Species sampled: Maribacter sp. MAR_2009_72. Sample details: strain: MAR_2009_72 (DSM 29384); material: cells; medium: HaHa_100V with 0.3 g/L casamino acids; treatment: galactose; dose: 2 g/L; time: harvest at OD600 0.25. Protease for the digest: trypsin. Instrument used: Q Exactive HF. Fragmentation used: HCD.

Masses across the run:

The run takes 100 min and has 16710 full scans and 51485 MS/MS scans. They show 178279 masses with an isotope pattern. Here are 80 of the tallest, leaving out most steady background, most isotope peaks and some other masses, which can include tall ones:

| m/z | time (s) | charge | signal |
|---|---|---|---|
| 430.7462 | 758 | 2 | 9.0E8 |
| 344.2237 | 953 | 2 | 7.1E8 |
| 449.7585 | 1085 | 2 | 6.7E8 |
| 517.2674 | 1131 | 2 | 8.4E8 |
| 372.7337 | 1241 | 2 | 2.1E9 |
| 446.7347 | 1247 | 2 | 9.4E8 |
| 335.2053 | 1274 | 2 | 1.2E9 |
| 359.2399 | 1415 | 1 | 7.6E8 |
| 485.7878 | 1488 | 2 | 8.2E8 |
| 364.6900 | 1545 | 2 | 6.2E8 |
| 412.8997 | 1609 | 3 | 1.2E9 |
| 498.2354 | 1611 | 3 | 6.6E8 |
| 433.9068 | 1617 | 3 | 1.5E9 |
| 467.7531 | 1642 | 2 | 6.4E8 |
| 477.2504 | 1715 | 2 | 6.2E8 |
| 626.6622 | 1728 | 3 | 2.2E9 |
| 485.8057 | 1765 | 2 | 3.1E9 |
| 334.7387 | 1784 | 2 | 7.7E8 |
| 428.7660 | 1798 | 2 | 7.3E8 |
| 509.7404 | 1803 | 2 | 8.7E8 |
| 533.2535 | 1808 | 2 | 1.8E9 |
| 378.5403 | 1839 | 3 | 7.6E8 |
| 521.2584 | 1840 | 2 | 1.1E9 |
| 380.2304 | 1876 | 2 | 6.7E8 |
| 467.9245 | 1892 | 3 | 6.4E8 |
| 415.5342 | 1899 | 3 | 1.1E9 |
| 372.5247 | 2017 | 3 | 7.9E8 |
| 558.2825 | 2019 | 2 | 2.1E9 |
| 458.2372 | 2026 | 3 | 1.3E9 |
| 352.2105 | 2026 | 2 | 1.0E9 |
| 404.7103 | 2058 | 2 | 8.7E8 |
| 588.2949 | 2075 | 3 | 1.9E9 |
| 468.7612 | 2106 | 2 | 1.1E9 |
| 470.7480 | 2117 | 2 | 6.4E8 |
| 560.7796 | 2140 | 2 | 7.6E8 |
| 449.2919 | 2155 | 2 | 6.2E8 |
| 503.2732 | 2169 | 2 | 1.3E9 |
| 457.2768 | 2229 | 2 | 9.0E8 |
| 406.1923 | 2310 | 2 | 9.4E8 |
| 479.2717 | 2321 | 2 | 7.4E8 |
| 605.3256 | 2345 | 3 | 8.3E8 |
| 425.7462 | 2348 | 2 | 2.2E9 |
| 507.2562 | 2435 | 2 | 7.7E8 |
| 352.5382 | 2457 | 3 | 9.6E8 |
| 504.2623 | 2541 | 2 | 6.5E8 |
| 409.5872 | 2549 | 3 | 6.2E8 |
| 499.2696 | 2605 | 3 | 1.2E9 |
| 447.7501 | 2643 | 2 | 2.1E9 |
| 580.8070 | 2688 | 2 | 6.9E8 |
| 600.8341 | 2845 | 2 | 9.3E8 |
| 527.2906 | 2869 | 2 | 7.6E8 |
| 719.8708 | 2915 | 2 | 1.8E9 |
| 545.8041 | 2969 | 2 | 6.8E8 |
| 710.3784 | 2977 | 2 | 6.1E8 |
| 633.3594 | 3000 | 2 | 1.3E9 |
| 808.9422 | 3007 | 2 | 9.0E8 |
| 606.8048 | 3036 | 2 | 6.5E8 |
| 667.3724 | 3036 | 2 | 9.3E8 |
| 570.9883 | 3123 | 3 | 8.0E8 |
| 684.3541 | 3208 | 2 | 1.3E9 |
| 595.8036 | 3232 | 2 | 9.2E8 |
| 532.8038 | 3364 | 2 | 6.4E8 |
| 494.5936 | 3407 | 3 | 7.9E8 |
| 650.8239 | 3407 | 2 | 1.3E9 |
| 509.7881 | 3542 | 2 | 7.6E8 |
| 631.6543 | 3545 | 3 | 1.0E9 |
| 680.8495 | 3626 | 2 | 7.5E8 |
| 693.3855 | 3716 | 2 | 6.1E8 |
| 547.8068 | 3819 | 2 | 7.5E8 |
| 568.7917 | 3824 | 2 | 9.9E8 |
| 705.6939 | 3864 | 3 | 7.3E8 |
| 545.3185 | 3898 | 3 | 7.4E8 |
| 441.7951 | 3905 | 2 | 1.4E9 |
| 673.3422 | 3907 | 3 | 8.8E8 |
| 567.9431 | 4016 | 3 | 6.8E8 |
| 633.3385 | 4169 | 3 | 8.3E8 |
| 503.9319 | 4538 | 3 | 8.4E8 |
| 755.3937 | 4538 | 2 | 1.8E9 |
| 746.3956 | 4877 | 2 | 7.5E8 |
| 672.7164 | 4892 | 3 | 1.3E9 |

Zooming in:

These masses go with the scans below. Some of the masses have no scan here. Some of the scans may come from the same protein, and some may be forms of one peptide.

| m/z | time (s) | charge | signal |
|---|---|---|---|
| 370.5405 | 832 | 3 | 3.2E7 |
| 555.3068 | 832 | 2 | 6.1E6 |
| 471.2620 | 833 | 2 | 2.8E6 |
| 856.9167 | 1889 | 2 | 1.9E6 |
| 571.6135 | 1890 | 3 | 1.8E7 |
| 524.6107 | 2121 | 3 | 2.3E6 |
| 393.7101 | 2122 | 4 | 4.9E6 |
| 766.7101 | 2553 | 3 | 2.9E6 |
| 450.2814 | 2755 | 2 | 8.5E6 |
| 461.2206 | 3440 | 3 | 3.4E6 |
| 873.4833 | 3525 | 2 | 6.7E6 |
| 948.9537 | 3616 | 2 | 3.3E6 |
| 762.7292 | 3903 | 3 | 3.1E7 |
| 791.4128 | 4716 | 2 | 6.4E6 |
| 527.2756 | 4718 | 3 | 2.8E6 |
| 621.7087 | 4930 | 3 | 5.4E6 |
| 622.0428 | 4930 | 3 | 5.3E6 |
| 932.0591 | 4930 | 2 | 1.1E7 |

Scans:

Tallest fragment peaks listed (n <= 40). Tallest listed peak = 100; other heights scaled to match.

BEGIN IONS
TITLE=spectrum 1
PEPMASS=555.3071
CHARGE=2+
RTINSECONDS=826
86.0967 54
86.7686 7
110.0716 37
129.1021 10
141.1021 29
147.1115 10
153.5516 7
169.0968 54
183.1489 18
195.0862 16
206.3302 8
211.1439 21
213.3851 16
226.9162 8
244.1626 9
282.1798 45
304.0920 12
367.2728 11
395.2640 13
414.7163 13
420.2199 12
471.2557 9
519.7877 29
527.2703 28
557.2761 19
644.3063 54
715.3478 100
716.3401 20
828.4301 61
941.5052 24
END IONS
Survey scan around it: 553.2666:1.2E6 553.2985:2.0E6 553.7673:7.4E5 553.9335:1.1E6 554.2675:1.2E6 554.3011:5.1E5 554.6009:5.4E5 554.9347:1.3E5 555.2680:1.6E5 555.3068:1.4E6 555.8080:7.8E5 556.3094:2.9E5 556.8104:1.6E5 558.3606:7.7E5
Peptide call: APIIASHSSAR - almost certain, 99%
Protein: Membrane dipeptidase (SAMN05192545_1492, A0ABY0UDC6, Maribacter dokdonensis)
Explained peaks:
ion	m/z
imm(L/I)	86.0967
imm(H)	110.0716
a2	141.1021
b2	169.0968
PI-CO internal	183.1489
PI internal	211.1439
b3	282.1798
b4	395.2640
y8(2+)	414.7163
y4	420.2199
y9(2+)	471.2557
y10(2+)	519.7877
y5	557.2761
y6	644.3063
y7	715.3478
y8	828.4301
y9	941.5052

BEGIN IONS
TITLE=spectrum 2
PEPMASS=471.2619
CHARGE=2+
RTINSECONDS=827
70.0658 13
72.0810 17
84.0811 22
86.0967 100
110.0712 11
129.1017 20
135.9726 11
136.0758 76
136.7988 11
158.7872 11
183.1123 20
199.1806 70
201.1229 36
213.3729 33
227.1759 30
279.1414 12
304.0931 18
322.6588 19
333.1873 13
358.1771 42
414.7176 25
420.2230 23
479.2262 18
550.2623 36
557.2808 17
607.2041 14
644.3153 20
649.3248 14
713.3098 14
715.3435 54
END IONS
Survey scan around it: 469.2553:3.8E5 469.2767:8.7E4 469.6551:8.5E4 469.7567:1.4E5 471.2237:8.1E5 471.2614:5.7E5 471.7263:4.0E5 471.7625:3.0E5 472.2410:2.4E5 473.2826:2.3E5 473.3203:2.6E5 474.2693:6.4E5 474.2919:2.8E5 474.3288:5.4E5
Against scan 1, this peptide measures about 168.09 Da lighter. The two peak together, so the shorter may have broken off the longer in the ion source. The peaks in common include that scan's y4, y5, y6, y7 and y8(2+). Shifted by that mass: that scan's b4 to 227.1759 (b2 here).
Peptide call: IIASHSSAR - almost certain, 99%
Protein: Membrane dipeptidase (SAMN05192545_1492, A0ABY0UDC6, Maribacter dokdonensis)
Explained peaks:
ion	m/z
imm(L/I)	86.0967
imm(H)	110.0712
a2	199.1806
b2	227.1759
y5(2+)	279.1414
y6(2+)	322.6588
y3	333.1873
y7(2+)	358.1771
y8(2+)	414.7176
y4	420.2230
y5	557.2808
y6	644.3153
y7	715.3435

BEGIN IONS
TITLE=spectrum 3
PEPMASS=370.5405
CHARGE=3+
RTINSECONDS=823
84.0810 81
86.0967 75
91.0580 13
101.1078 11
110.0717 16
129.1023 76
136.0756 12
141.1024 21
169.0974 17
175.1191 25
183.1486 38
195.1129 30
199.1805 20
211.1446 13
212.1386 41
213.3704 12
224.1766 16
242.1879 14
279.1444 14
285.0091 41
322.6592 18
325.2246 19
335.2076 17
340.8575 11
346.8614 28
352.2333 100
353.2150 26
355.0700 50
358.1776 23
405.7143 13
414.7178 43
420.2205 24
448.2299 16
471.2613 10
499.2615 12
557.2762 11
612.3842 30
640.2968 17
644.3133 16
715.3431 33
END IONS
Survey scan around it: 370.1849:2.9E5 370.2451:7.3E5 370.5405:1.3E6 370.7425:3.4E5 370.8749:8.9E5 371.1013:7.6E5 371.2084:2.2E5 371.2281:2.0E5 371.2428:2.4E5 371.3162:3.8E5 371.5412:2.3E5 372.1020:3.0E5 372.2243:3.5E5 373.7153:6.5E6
The same neutral mass as scan 1, in a different charge state and at about the same time. The peaks in common include scan 1's b2, y4, y5, y6, y7, y8(2+) and y9(2+).
Peptide call: APIIASHSSAR - almost certain, 99%
Protein: Membrane dipeptidase (SAMN05192545_1492, A0ABY0UDC6, Maribacter dokdonensis)
Explained peaks:
ion	m/z
imm(L/I)	86.0967
imm(H)	110.0717
a2	141.1024
b2	169.0974
y1	175.1191
y5(2+)	279.1444
y6(2+)	322.6592
y10(3+)	346.8614
y7(2+)	358.1776
y8-H2O(2+)	405.7143
y8(2+)	414.7178
y4	420.2205
y9(2+)	471.2613
y5	557.2762
y6	644.3133
y7	715.3431

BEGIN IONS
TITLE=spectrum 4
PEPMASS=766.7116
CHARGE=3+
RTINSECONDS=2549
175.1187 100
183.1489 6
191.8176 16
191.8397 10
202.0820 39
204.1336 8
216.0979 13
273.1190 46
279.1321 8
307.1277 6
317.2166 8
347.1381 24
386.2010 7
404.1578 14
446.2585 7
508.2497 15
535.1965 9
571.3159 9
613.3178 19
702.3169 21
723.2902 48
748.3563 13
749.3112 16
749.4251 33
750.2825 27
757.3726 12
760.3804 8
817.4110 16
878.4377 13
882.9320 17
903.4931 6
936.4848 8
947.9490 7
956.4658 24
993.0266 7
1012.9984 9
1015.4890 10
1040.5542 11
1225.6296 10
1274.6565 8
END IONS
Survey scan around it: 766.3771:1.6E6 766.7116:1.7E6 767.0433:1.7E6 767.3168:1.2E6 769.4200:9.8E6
Peptide call: SNALFMNTGSPHHVQMVEGLK picked at isotope +1 - almost certain, 99%
Explained peaks:
ion	m/z
b2	202.0820
b3	273.1190
y3	317.2166
MNT internal	347.1381
b4	386.2010
MNTG internal	404.1578
y4	446.2585
y14(2+)	760.3804
y15(2+)	817.4110
y16(2+)	882.9320
y8	903.4931
y17-NH3(2+)	947.9490
y17(2+)	956.4658
y18(2+)	1012.9984
y9	1040.5542
y11	1274.6565

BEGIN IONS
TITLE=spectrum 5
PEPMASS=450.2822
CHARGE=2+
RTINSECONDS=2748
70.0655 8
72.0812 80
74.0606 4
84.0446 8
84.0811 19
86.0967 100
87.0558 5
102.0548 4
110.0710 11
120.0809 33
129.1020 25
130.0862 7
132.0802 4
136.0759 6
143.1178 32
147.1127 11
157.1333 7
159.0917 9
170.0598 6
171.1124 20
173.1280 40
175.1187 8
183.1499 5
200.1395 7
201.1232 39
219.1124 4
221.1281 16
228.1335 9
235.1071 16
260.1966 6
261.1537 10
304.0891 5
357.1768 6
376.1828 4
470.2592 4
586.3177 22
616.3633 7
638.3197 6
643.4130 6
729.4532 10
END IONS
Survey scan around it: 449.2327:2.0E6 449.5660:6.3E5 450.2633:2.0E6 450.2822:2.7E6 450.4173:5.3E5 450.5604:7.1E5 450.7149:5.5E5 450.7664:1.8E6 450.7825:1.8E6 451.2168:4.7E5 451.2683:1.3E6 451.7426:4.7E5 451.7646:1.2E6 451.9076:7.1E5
Peptide call: VALNIELK - almost certain, 98%
Protein: Glycerophosphoryl diester phosphodiesterase (SAMN05192545_3846, A0ABY0V039, Maribacter dokdonensis)
Explained peaks:
ion	m/z
imm(V)	72.0812
imm(E-H2O)	84.0446
imm(K-NH3)	84.0811
imm(L/I)	86.0967
imm(N)	87.0558
imm(E)	102.0548
y1-H2O	129.1020
y1-NH3	130.0862
a2	143.1178
y1	147.1127
b2	171.1124
LN-CO internal	200.1395
LN internal	228.1335
y2	260.1966
NIE internal	357.1768
LNIE internal	470.2592
y5	616.3633
y6	729.4532

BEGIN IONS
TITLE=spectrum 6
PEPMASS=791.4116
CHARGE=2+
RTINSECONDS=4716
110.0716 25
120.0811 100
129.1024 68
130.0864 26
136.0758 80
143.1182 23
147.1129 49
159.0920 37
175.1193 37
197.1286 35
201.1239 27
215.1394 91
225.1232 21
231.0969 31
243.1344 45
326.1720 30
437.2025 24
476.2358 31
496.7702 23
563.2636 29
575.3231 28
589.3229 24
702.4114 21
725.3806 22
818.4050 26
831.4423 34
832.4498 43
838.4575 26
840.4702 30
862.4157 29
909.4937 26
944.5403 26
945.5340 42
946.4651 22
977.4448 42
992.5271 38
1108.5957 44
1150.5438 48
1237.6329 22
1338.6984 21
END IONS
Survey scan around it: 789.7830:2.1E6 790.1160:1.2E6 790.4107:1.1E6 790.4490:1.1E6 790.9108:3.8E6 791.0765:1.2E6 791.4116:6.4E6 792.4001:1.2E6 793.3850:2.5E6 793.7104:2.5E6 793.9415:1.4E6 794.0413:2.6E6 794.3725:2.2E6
Peptide call: ELTEYLELLEEAK picked at isotope +2 - almost certain, 99%
Explained peaks:
ion	m/z
y1-H2O	129.1024
y1-NH3	130.0864
imm(Y)	136.0758
y1	147.1129
y2-NH3	201.1239
a2	215.1394
b2-H2O	225.1232
b2	243.1344
b3-H2O	326.1720
y4	476.2358
y5	589.3229
y6	702.4114
y7	831.4423
y7 13C	832.4498
y8	944.5403

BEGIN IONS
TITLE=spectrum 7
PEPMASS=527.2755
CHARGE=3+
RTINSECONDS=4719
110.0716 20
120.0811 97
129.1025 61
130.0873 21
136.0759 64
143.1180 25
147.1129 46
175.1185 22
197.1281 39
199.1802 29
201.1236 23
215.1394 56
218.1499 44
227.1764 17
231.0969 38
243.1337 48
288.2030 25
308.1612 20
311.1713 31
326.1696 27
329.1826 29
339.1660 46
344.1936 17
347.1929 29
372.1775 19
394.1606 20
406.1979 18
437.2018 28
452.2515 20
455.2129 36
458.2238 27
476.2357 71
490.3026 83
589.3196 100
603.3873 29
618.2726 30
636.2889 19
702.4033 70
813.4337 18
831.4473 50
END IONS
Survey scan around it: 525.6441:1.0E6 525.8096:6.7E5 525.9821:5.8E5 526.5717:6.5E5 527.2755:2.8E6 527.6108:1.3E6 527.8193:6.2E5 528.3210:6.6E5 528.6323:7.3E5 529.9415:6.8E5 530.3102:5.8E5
Peptide call: ELTEYLELLEEAK - almost certain, 99%
Explained peaks:
ion	m/z
y1-H2O	129.1025
y1-NH3	130.0873
imm(Y)	136.0759
y1	147.1129
LL-CO internal	199.1802
y2-NH3	201.1236
a2	215.1394
y2	218.1499
LL internal	227.1764
TE internal	231.0969
b2	243.1337
b3-H2O	326.1696
y3-H2O	329.1826
y3	347.1929
LEE internal	372.1775
TEY internal	394.1606
EYL internal	406.1979
b4-H2O	455.2129
y4-H2O	458.2238
y4	476.2357
y5	589.3196
b5-H2O	618.2726
b5	636.2889
y6	702.4033
y7-H2O	813.4337
y7	831.4473

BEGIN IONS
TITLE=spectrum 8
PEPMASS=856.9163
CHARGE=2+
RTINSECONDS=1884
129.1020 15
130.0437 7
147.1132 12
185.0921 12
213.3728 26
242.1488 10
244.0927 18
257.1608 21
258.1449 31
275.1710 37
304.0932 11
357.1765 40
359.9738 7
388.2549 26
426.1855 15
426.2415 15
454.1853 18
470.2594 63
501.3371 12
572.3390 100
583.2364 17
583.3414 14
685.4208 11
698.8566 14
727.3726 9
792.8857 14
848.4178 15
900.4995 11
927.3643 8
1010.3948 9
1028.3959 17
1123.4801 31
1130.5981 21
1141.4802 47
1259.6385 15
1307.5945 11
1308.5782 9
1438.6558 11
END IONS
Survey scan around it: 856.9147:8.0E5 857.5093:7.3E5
Peptide call: GAMGHETENTLPSIQK - almost certain, 99%
Protein: Glycerophosphoryl diester phosphodiesterase (SAMN05192545_3846, A0ABY0V039, Maribacter dokdonensis)
Explained peaks:
ion	m/z
y1-H2O	129.1020
y1	147.1132
PS internal	185.0921
IQ internal	242.1488
EN internal	244.0927
y2-H2O	257.1608
y2-NH3	258.1449
y2	275.1710
y3	388.2549
b5	454.1853
y5	572.3390
b6	583.2364
y6	685.4208
y12(2+)	698.8566
y13(2+)	727.3726
y14(2+)	792.8857
prec-NH3(2+)	848.4178
y8	900.4995
b9	927.3643
b10-H2O	1010.3948
b10	1028.3959
b11-H2O	1123.4801
y10	1130.5981
b11	1141.4802
y11	1259.6385
b14	1438.6558

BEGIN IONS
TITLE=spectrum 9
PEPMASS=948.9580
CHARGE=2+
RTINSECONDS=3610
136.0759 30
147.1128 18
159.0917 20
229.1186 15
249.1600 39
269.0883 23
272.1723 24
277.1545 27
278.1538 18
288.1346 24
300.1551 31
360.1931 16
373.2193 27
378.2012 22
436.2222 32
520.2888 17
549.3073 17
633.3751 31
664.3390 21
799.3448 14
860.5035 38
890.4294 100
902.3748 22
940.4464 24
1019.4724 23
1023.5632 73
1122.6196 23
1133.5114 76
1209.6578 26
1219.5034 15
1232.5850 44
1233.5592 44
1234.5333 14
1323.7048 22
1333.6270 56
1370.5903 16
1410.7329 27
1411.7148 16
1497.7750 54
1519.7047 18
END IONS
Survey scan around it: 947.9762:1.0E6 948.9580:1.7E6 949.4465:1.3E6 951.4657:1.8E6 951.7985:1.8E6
Peptide call: IYTWTVNEPADIEAM(+15.99)K - almost certain, 98%
Protein: Glycerophosphoryl diester phosphodiesterase (SAMN05192545_3846, A0ABY0V039, Maribacter dokdonensis)
Explained peaks:
ion	m/z
imm(Y)	136.0759
y1	147.1128
imm(W)	159.0917
DI internal	229.1186
a2	249.1600
b2	277.1545
TW internal	288.1346
ADI internal	300.1551
b3-H2O	360.1931
b3	378.2012
y8	890.4294
prec-NH3(2+)	940.4464
y9	1019.4724
y10	1133.5114
y11	1232.5850
y12	1333.6270
y13	1519.7047

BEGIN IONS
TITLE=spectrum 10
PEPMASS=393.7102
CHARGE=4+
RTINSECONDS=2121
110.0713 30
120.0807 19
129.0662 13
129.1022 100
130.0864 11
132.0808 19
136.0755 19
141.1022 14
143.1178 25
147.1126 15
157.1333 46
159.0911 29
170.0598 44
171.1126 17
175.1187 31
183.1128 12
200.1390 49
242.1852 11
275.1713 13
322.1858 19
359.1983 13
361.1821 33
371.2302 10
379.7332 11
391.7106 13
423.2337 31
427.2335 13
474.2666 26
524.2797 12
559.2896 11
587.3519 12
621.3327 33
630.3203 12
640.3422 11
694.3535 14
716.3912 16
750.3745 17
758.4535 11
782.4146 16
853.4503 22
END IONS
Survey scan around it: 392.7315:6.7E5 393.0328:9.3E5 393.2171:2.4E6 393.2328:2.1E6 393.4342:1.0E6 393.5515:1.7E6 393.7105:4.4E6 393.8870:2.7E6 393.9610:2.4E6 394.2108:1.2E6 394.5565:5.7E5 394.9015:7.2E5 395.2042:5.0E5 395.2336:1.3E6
Peptide call: ALGADYKHELIGER - almost certain, 99%
Protein: Ribosomal protein uS12 methylthiotransferase RimO (rimO, A0A1H4J6U5, Maribacter dokdonensis)
Explained peaks:
ion	m/z
imm(H)	110.0713
imm(Y)	136.0755
a2	157.1333
y1	175.1187
y3	361.1821
y7(2+)	427.2335
y4	474.2666
y5	587.3519
y10(2+)	630.3203
y12(2+)	694.3535
y6	716.3912
y7	853.4503
Probably co-isolated: WLKEPTTFR/3 at m/z 393.22, with y2 322.1858, y3 423.2337, y4 524.2797, y5 621.3327, y6 750.3745

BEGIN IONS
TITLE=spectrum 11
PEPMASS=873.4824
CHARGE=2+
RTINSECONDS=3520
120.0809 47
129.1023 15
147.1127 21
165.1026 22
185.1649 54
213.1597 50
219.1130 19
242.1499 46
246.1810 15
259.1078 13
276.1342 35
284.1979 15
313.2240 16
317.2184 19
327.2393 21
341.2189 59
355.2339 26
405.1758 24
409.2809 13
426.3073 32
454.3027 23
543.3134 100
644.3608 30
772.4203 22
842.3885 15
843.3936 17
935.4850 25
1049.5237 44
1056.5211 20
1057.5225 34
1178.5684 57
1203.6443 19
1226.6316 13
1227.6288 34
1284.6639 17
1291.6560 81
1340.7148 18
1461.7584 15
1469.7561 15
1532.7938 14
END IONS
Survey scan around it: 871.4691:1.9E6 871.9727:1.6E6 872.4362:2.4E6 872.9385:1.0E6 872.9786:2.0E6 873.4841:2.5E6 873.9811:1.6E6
Peptide call: VLAGILENYQTPEGIK picked at isotope +1 - almost certain, 99%
Explained peaks:
ion	m/z
y1-H2O	129.1023
y1	147.1127
a2	185.1649
b2	213.1597
LAG internal	242.1499
b3	284.1979
a4	313.2240
y3	317.2184
b4	341.2189
LAGI internal	355.2339
a5	426.3073
b5	454.3027
y5	543.3134
y6	644.3608
y7	772.4203
y8	935.4850
y9	1049.5237
y10	1178.5684
y11	1291.6560
y13	1461.7584
y14	1532.7938

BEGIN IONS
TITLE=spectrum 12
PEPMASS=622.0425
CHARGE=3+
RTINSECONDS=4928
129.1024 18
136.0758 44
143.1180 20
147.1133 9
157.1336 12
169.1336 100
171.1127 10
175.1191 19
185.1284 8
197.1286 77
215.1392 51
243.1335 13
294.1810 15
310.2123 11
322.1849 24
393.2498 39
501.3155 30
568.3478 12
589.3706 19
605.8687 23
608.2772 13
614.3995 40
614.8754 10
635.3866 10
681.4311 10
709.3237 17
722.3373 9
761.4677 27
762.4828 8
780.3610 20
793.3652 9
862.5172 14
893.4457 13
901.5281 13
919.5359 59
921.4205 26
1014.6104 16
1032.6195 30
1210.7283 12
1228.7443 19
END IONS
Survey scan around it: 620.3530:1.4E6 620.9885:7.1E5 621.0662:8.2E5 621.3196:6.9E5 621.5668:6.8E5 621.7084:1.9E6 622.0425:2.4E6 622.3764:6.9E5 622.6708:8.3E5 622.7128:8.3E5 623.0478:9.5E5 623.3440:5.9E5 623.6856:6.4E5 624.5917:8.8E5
Peptide call: ELPVPVPVLGTFINVLR picked at isotope +1 - almost certain, 99%
Explained peaks:
ion	m/z
LG-CO internal	143.1180
PV-CO internal	169.1336
LG internal	171.1127
y1	175.1191
PV internal	197.1286
a2	215.1392
b2	243.1335
PVP internal	294.1810
LPV internal	310.2123
PVPV internal	393.2498
y4	501.3155
PVPVPV internal	589.3706
y11-H2O(2+)	605.8687
y5	614.3995
y11(2+)	614.8754
y6	761.4677
y7	862.5172
y8-H2O	901.5281
y8	919.5359
y9-H2O	1014.6104
y9	1032.6195
y11-H2O	1210.7283
y11	1228.7443

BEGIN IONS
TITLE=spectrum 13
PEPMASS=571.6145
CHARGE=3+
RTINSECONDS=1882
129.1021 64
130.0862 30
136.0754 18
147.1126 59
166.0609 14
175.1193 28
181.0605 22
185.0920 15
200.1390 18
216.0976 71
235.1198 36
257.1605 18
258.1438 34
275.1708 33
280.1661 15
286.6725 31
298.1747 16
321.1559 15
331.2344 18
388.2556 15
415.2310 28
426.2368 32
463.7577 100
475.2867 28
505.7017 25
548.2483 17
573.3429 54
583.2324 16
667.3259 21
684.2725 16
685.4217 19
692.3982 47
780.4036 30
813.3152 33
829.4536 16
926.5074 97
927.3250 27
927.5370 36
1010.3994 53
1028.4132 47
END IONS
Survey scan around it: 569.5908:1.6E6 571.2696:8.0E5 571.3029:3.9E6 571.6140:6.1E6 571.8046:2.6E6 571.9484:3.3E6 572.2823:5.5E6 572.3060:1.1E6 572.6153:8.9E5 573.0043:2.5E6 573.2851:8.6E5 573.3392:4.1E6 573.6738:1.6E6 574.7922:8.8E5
Same neutral mass as scan 8, in a different charge state and at about the same time. Recurring here: that scan's b6, b10, y1, y2, y3 and y6.
Peptide call: GAMGHETENTLPSIQK - almost certain, 99%
Protein: Glycerophosphoryl diester phosphodiesterase (SAMN05192545_3846, A0ABY0V039, Maribacter dokdonensis)
Explained peaks:
ion	m/z
y1-H2O	129.1021
y1-NH3	130.0862
y1	147.1126
y2-H2O	257.1605
y2-NH3	258.1438
y2	275.1708
LPS-H2O internal	280.1661
y5(2+)	286.6725
LPS internal	298.1747
y3	388.2556
NTLP internal	426.2368
y4	475.2867
b10-H2O(2+)	505.7017
b6	583.2324
b7	684.2725
y6	685.4217
b8	813.3152
b10-H2O	1010.3994
b10	1028.4132

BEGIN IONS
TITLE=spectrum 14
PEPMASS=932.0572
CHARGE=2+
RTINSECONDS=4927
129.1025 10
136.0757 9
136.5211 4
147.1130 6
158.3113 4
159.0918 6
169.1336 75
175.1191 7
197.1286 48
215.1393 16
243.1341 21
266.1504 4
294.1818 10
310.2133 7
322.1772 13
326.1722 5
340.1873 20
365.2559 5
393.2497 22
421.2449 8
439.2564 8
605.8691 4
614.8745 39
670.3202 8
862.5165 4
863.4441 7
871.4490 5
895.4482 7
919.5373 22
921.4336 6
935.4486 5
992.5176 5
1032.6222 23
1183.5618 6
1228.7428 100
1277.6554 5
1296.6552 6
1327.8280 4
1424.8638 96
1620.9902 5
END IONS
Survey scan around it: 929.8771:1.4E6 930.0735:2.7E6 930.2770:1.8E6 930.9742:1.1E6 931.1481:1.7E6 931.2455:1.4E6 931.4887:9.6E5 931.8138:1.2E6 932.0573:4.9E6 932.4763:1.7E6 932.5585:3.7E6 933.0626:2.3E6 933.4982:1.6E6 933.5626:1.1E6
Peptide call: ELPVPVPVLGTFINVLR - almost certain, 99%
Explained peaks:
ion	m/z
PV-CO internal	169.1336
y1	175.1191
PV internal	197.1286
a2	215.1393
b2	243.1341
PVP internal	294.1818
LPV internal	310.2133
b3-H2O	322.1772
b3	340.1873
PVPV internal	393.2497
b4-H2O	421.2449
b4	439.2564
y11-H2O(2+)	605.8691
y11(2+)	614.8745
y7	862.5165
y8	919.5373
y9	1032.6222
y11	1228.7428
y13	1424.8638
y15	1620.9902

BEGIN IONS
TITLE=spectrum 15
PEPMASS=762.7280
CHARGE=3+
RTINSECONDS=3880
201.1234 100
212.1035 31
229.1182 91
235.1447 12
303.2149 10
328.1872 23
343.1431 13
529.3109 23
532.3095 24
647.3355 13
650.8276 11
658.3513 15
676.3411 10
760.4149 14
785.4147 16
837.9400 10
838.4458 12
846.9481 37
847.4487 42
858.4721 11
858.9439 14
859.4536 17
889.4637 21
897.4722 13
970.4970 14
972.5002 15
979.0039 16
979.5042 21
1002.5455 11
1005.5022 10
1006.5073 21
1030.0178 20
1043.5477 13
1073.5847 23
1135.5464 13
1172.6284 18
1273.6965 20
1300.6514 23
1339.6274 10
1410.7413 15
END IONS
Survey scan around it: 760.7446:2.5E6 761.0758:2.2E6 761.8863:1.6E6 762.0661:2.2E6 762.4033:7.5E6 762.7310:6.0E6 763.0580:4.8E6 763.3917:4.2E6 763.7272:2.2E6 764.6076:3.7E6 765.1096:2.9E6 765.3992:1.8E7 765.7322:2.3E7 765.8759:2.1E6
Peptide call: AGVPNMFGLVGAEANSIEPEKR - highly likely, 90%
Explained peaks:
ion	m/z
y2	303.2149
PNM internal	343.1431
y4	529.3109
y12(2+)	650.8276
y5	658.3513
y15(2+)	785.4147
y7	858.4721
y16(2+)	858.9439
y8	972.5002
y19(2+)	1030.0178
b11	1043.5477
y12	1300.6514
Probably co-isolated: DLVYTPNAHTVAIELDGGASLK/3 at m/z 762.06, with b2 229.1182, b3 328.1872, y6 532.3095, y7 647.3355, y8 760.4149, y9 889.4637, y10 1002.5455, y11 1073.5847, y13 1273.6965

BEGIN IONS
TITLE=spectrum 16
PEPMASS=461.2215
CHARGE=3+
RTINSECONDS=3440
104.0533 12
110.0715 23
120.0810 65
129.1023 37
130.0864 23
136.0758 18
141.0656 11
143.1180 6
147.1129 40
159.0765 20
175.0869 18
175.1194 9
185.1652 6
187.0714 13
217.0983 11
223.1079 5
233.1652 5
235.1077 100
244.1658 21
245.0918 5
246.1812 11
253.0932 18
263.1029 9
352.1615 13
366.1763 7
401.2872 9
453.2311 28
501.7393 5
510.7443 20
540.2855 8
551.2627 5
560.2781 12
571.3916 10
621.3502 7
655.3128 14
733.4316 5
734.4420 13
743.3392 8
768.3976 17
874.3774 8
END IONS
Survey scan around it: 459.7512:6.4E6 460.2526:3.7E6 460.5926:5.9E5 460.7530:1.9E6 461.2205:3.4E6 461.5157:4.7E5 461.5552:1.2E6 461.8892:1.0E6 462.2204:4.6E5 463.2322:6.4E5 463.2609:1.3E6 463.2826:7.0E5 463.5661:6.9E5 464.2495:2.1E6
Peptide call: DFVDHIDYMVK - almost certain, 99%
Protein: Membrane dipeptidase (SAMN05192545_1492, A0ABY0UDC6, Maribacter dokdonensis)
Explained peaks:
ion	m/z
imm(M)	104.0533
imm(H)	110.0715
imm(F)	120.0810
y1-H2O	129.1023
y1-NH3	130.0864
imm(Y)	136.0758
y1	147.1129
a2	235.1077
b2-H2O	245.0918
y2	246.1812
DH internal	253.0932
b2	263.1029
VDH internal	352.1615
DHI internal	366.1763
y7(2+)	453.2311
y8-H2O(2+)	501.7393
y8(2+)	510.7443
y4	540.2855
y9(2+)	560.2781
y5	655.3128
y6	768.3976

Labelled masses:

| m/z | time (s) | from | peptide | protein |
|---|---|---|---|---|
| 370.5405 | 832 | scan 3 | APIIASHSSAR | Membrane dipeptidase (A0ABY0UDC6) |
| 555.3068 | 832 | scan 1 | APIIASHSSAR | Membrane dipeptidase (A0ABY0UDC6) |
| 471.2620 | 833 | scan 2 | IIASHSSAR | Membrane dipeptidase (A0ABY0UDC6) |
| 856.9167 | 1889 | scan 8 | GAMGHETENTLPSIQK | Glycerophosphoryl diester phosphodiesterase (A0ABY0V039) |
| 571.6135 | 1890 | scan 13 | GAMGHETENTLPSIQK | Glycerophosphoryl diester phosphodiesterase (A0ABY0V039) |
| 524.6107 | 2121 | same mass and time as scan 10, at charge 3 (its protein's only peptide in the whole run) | ALGADYKHELIGER | rimO (rests on one peptide) |
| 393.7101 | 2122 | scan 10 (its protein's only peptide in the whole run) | ALGADYKHELIGER | rimO (rests on one peptide) |
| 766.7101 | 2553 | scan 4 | SNALFMNTGSPHHVQMVEGLK picked at isotope +1 | - |
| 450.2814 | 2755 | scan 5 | VALNIELK | Glycerophosphoryl diester phosphodiesterase (A0ABY0V039) |
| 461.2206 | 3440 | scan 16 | DFVDHIDYMVK | Membrane dipeptidase (A0ABY0UDC6) |
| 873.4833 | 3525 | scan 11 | VLAGILENYQTPEGIK picked at isotope +1 | - |
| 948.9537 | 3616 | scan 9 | IYTWTVNEPADIEAM(+15.99)K | Glycerophosphoryl diester phosphodiesterase (A0ABY0V039) |
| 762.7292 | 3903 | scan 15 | AGVPNMFGLVGAEANSIEPEKR | - |
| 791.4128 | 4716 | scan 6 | ELTEYLELLEEAK picked at isotope +2 | - |
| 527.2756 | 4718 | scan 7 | ELTEYLELLEEAK | - |
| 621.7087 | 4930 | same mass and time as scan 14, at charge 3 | ELPVPVPVLGTFINVLR | - |
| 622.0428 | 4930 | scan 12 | ELPVPVPVLGTFINVLR picked at isotope +1 | - |
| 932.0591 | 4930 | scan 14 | ELPVPVPVLGTFINVLR | - |

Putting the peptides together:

- Scans 1, 2, 3 and 16: 3 peptides of Membrane dipeptidase (SAMN05192545_1492, A0ABY0UDC6, Maribacter dokdonensis). These scans cover residues 233-243 and 349-359 of its 429 residues.
- Scans 5, 8, 9 and 13: 3 peptides of Glycerophosphoryl diester phosphodiesterase (SAMN05192545_3846, A0ABY0V039, Maribacter dokdonensis). These scans cover residues 30-45, 117-124 and 217-232 of its 248 residues.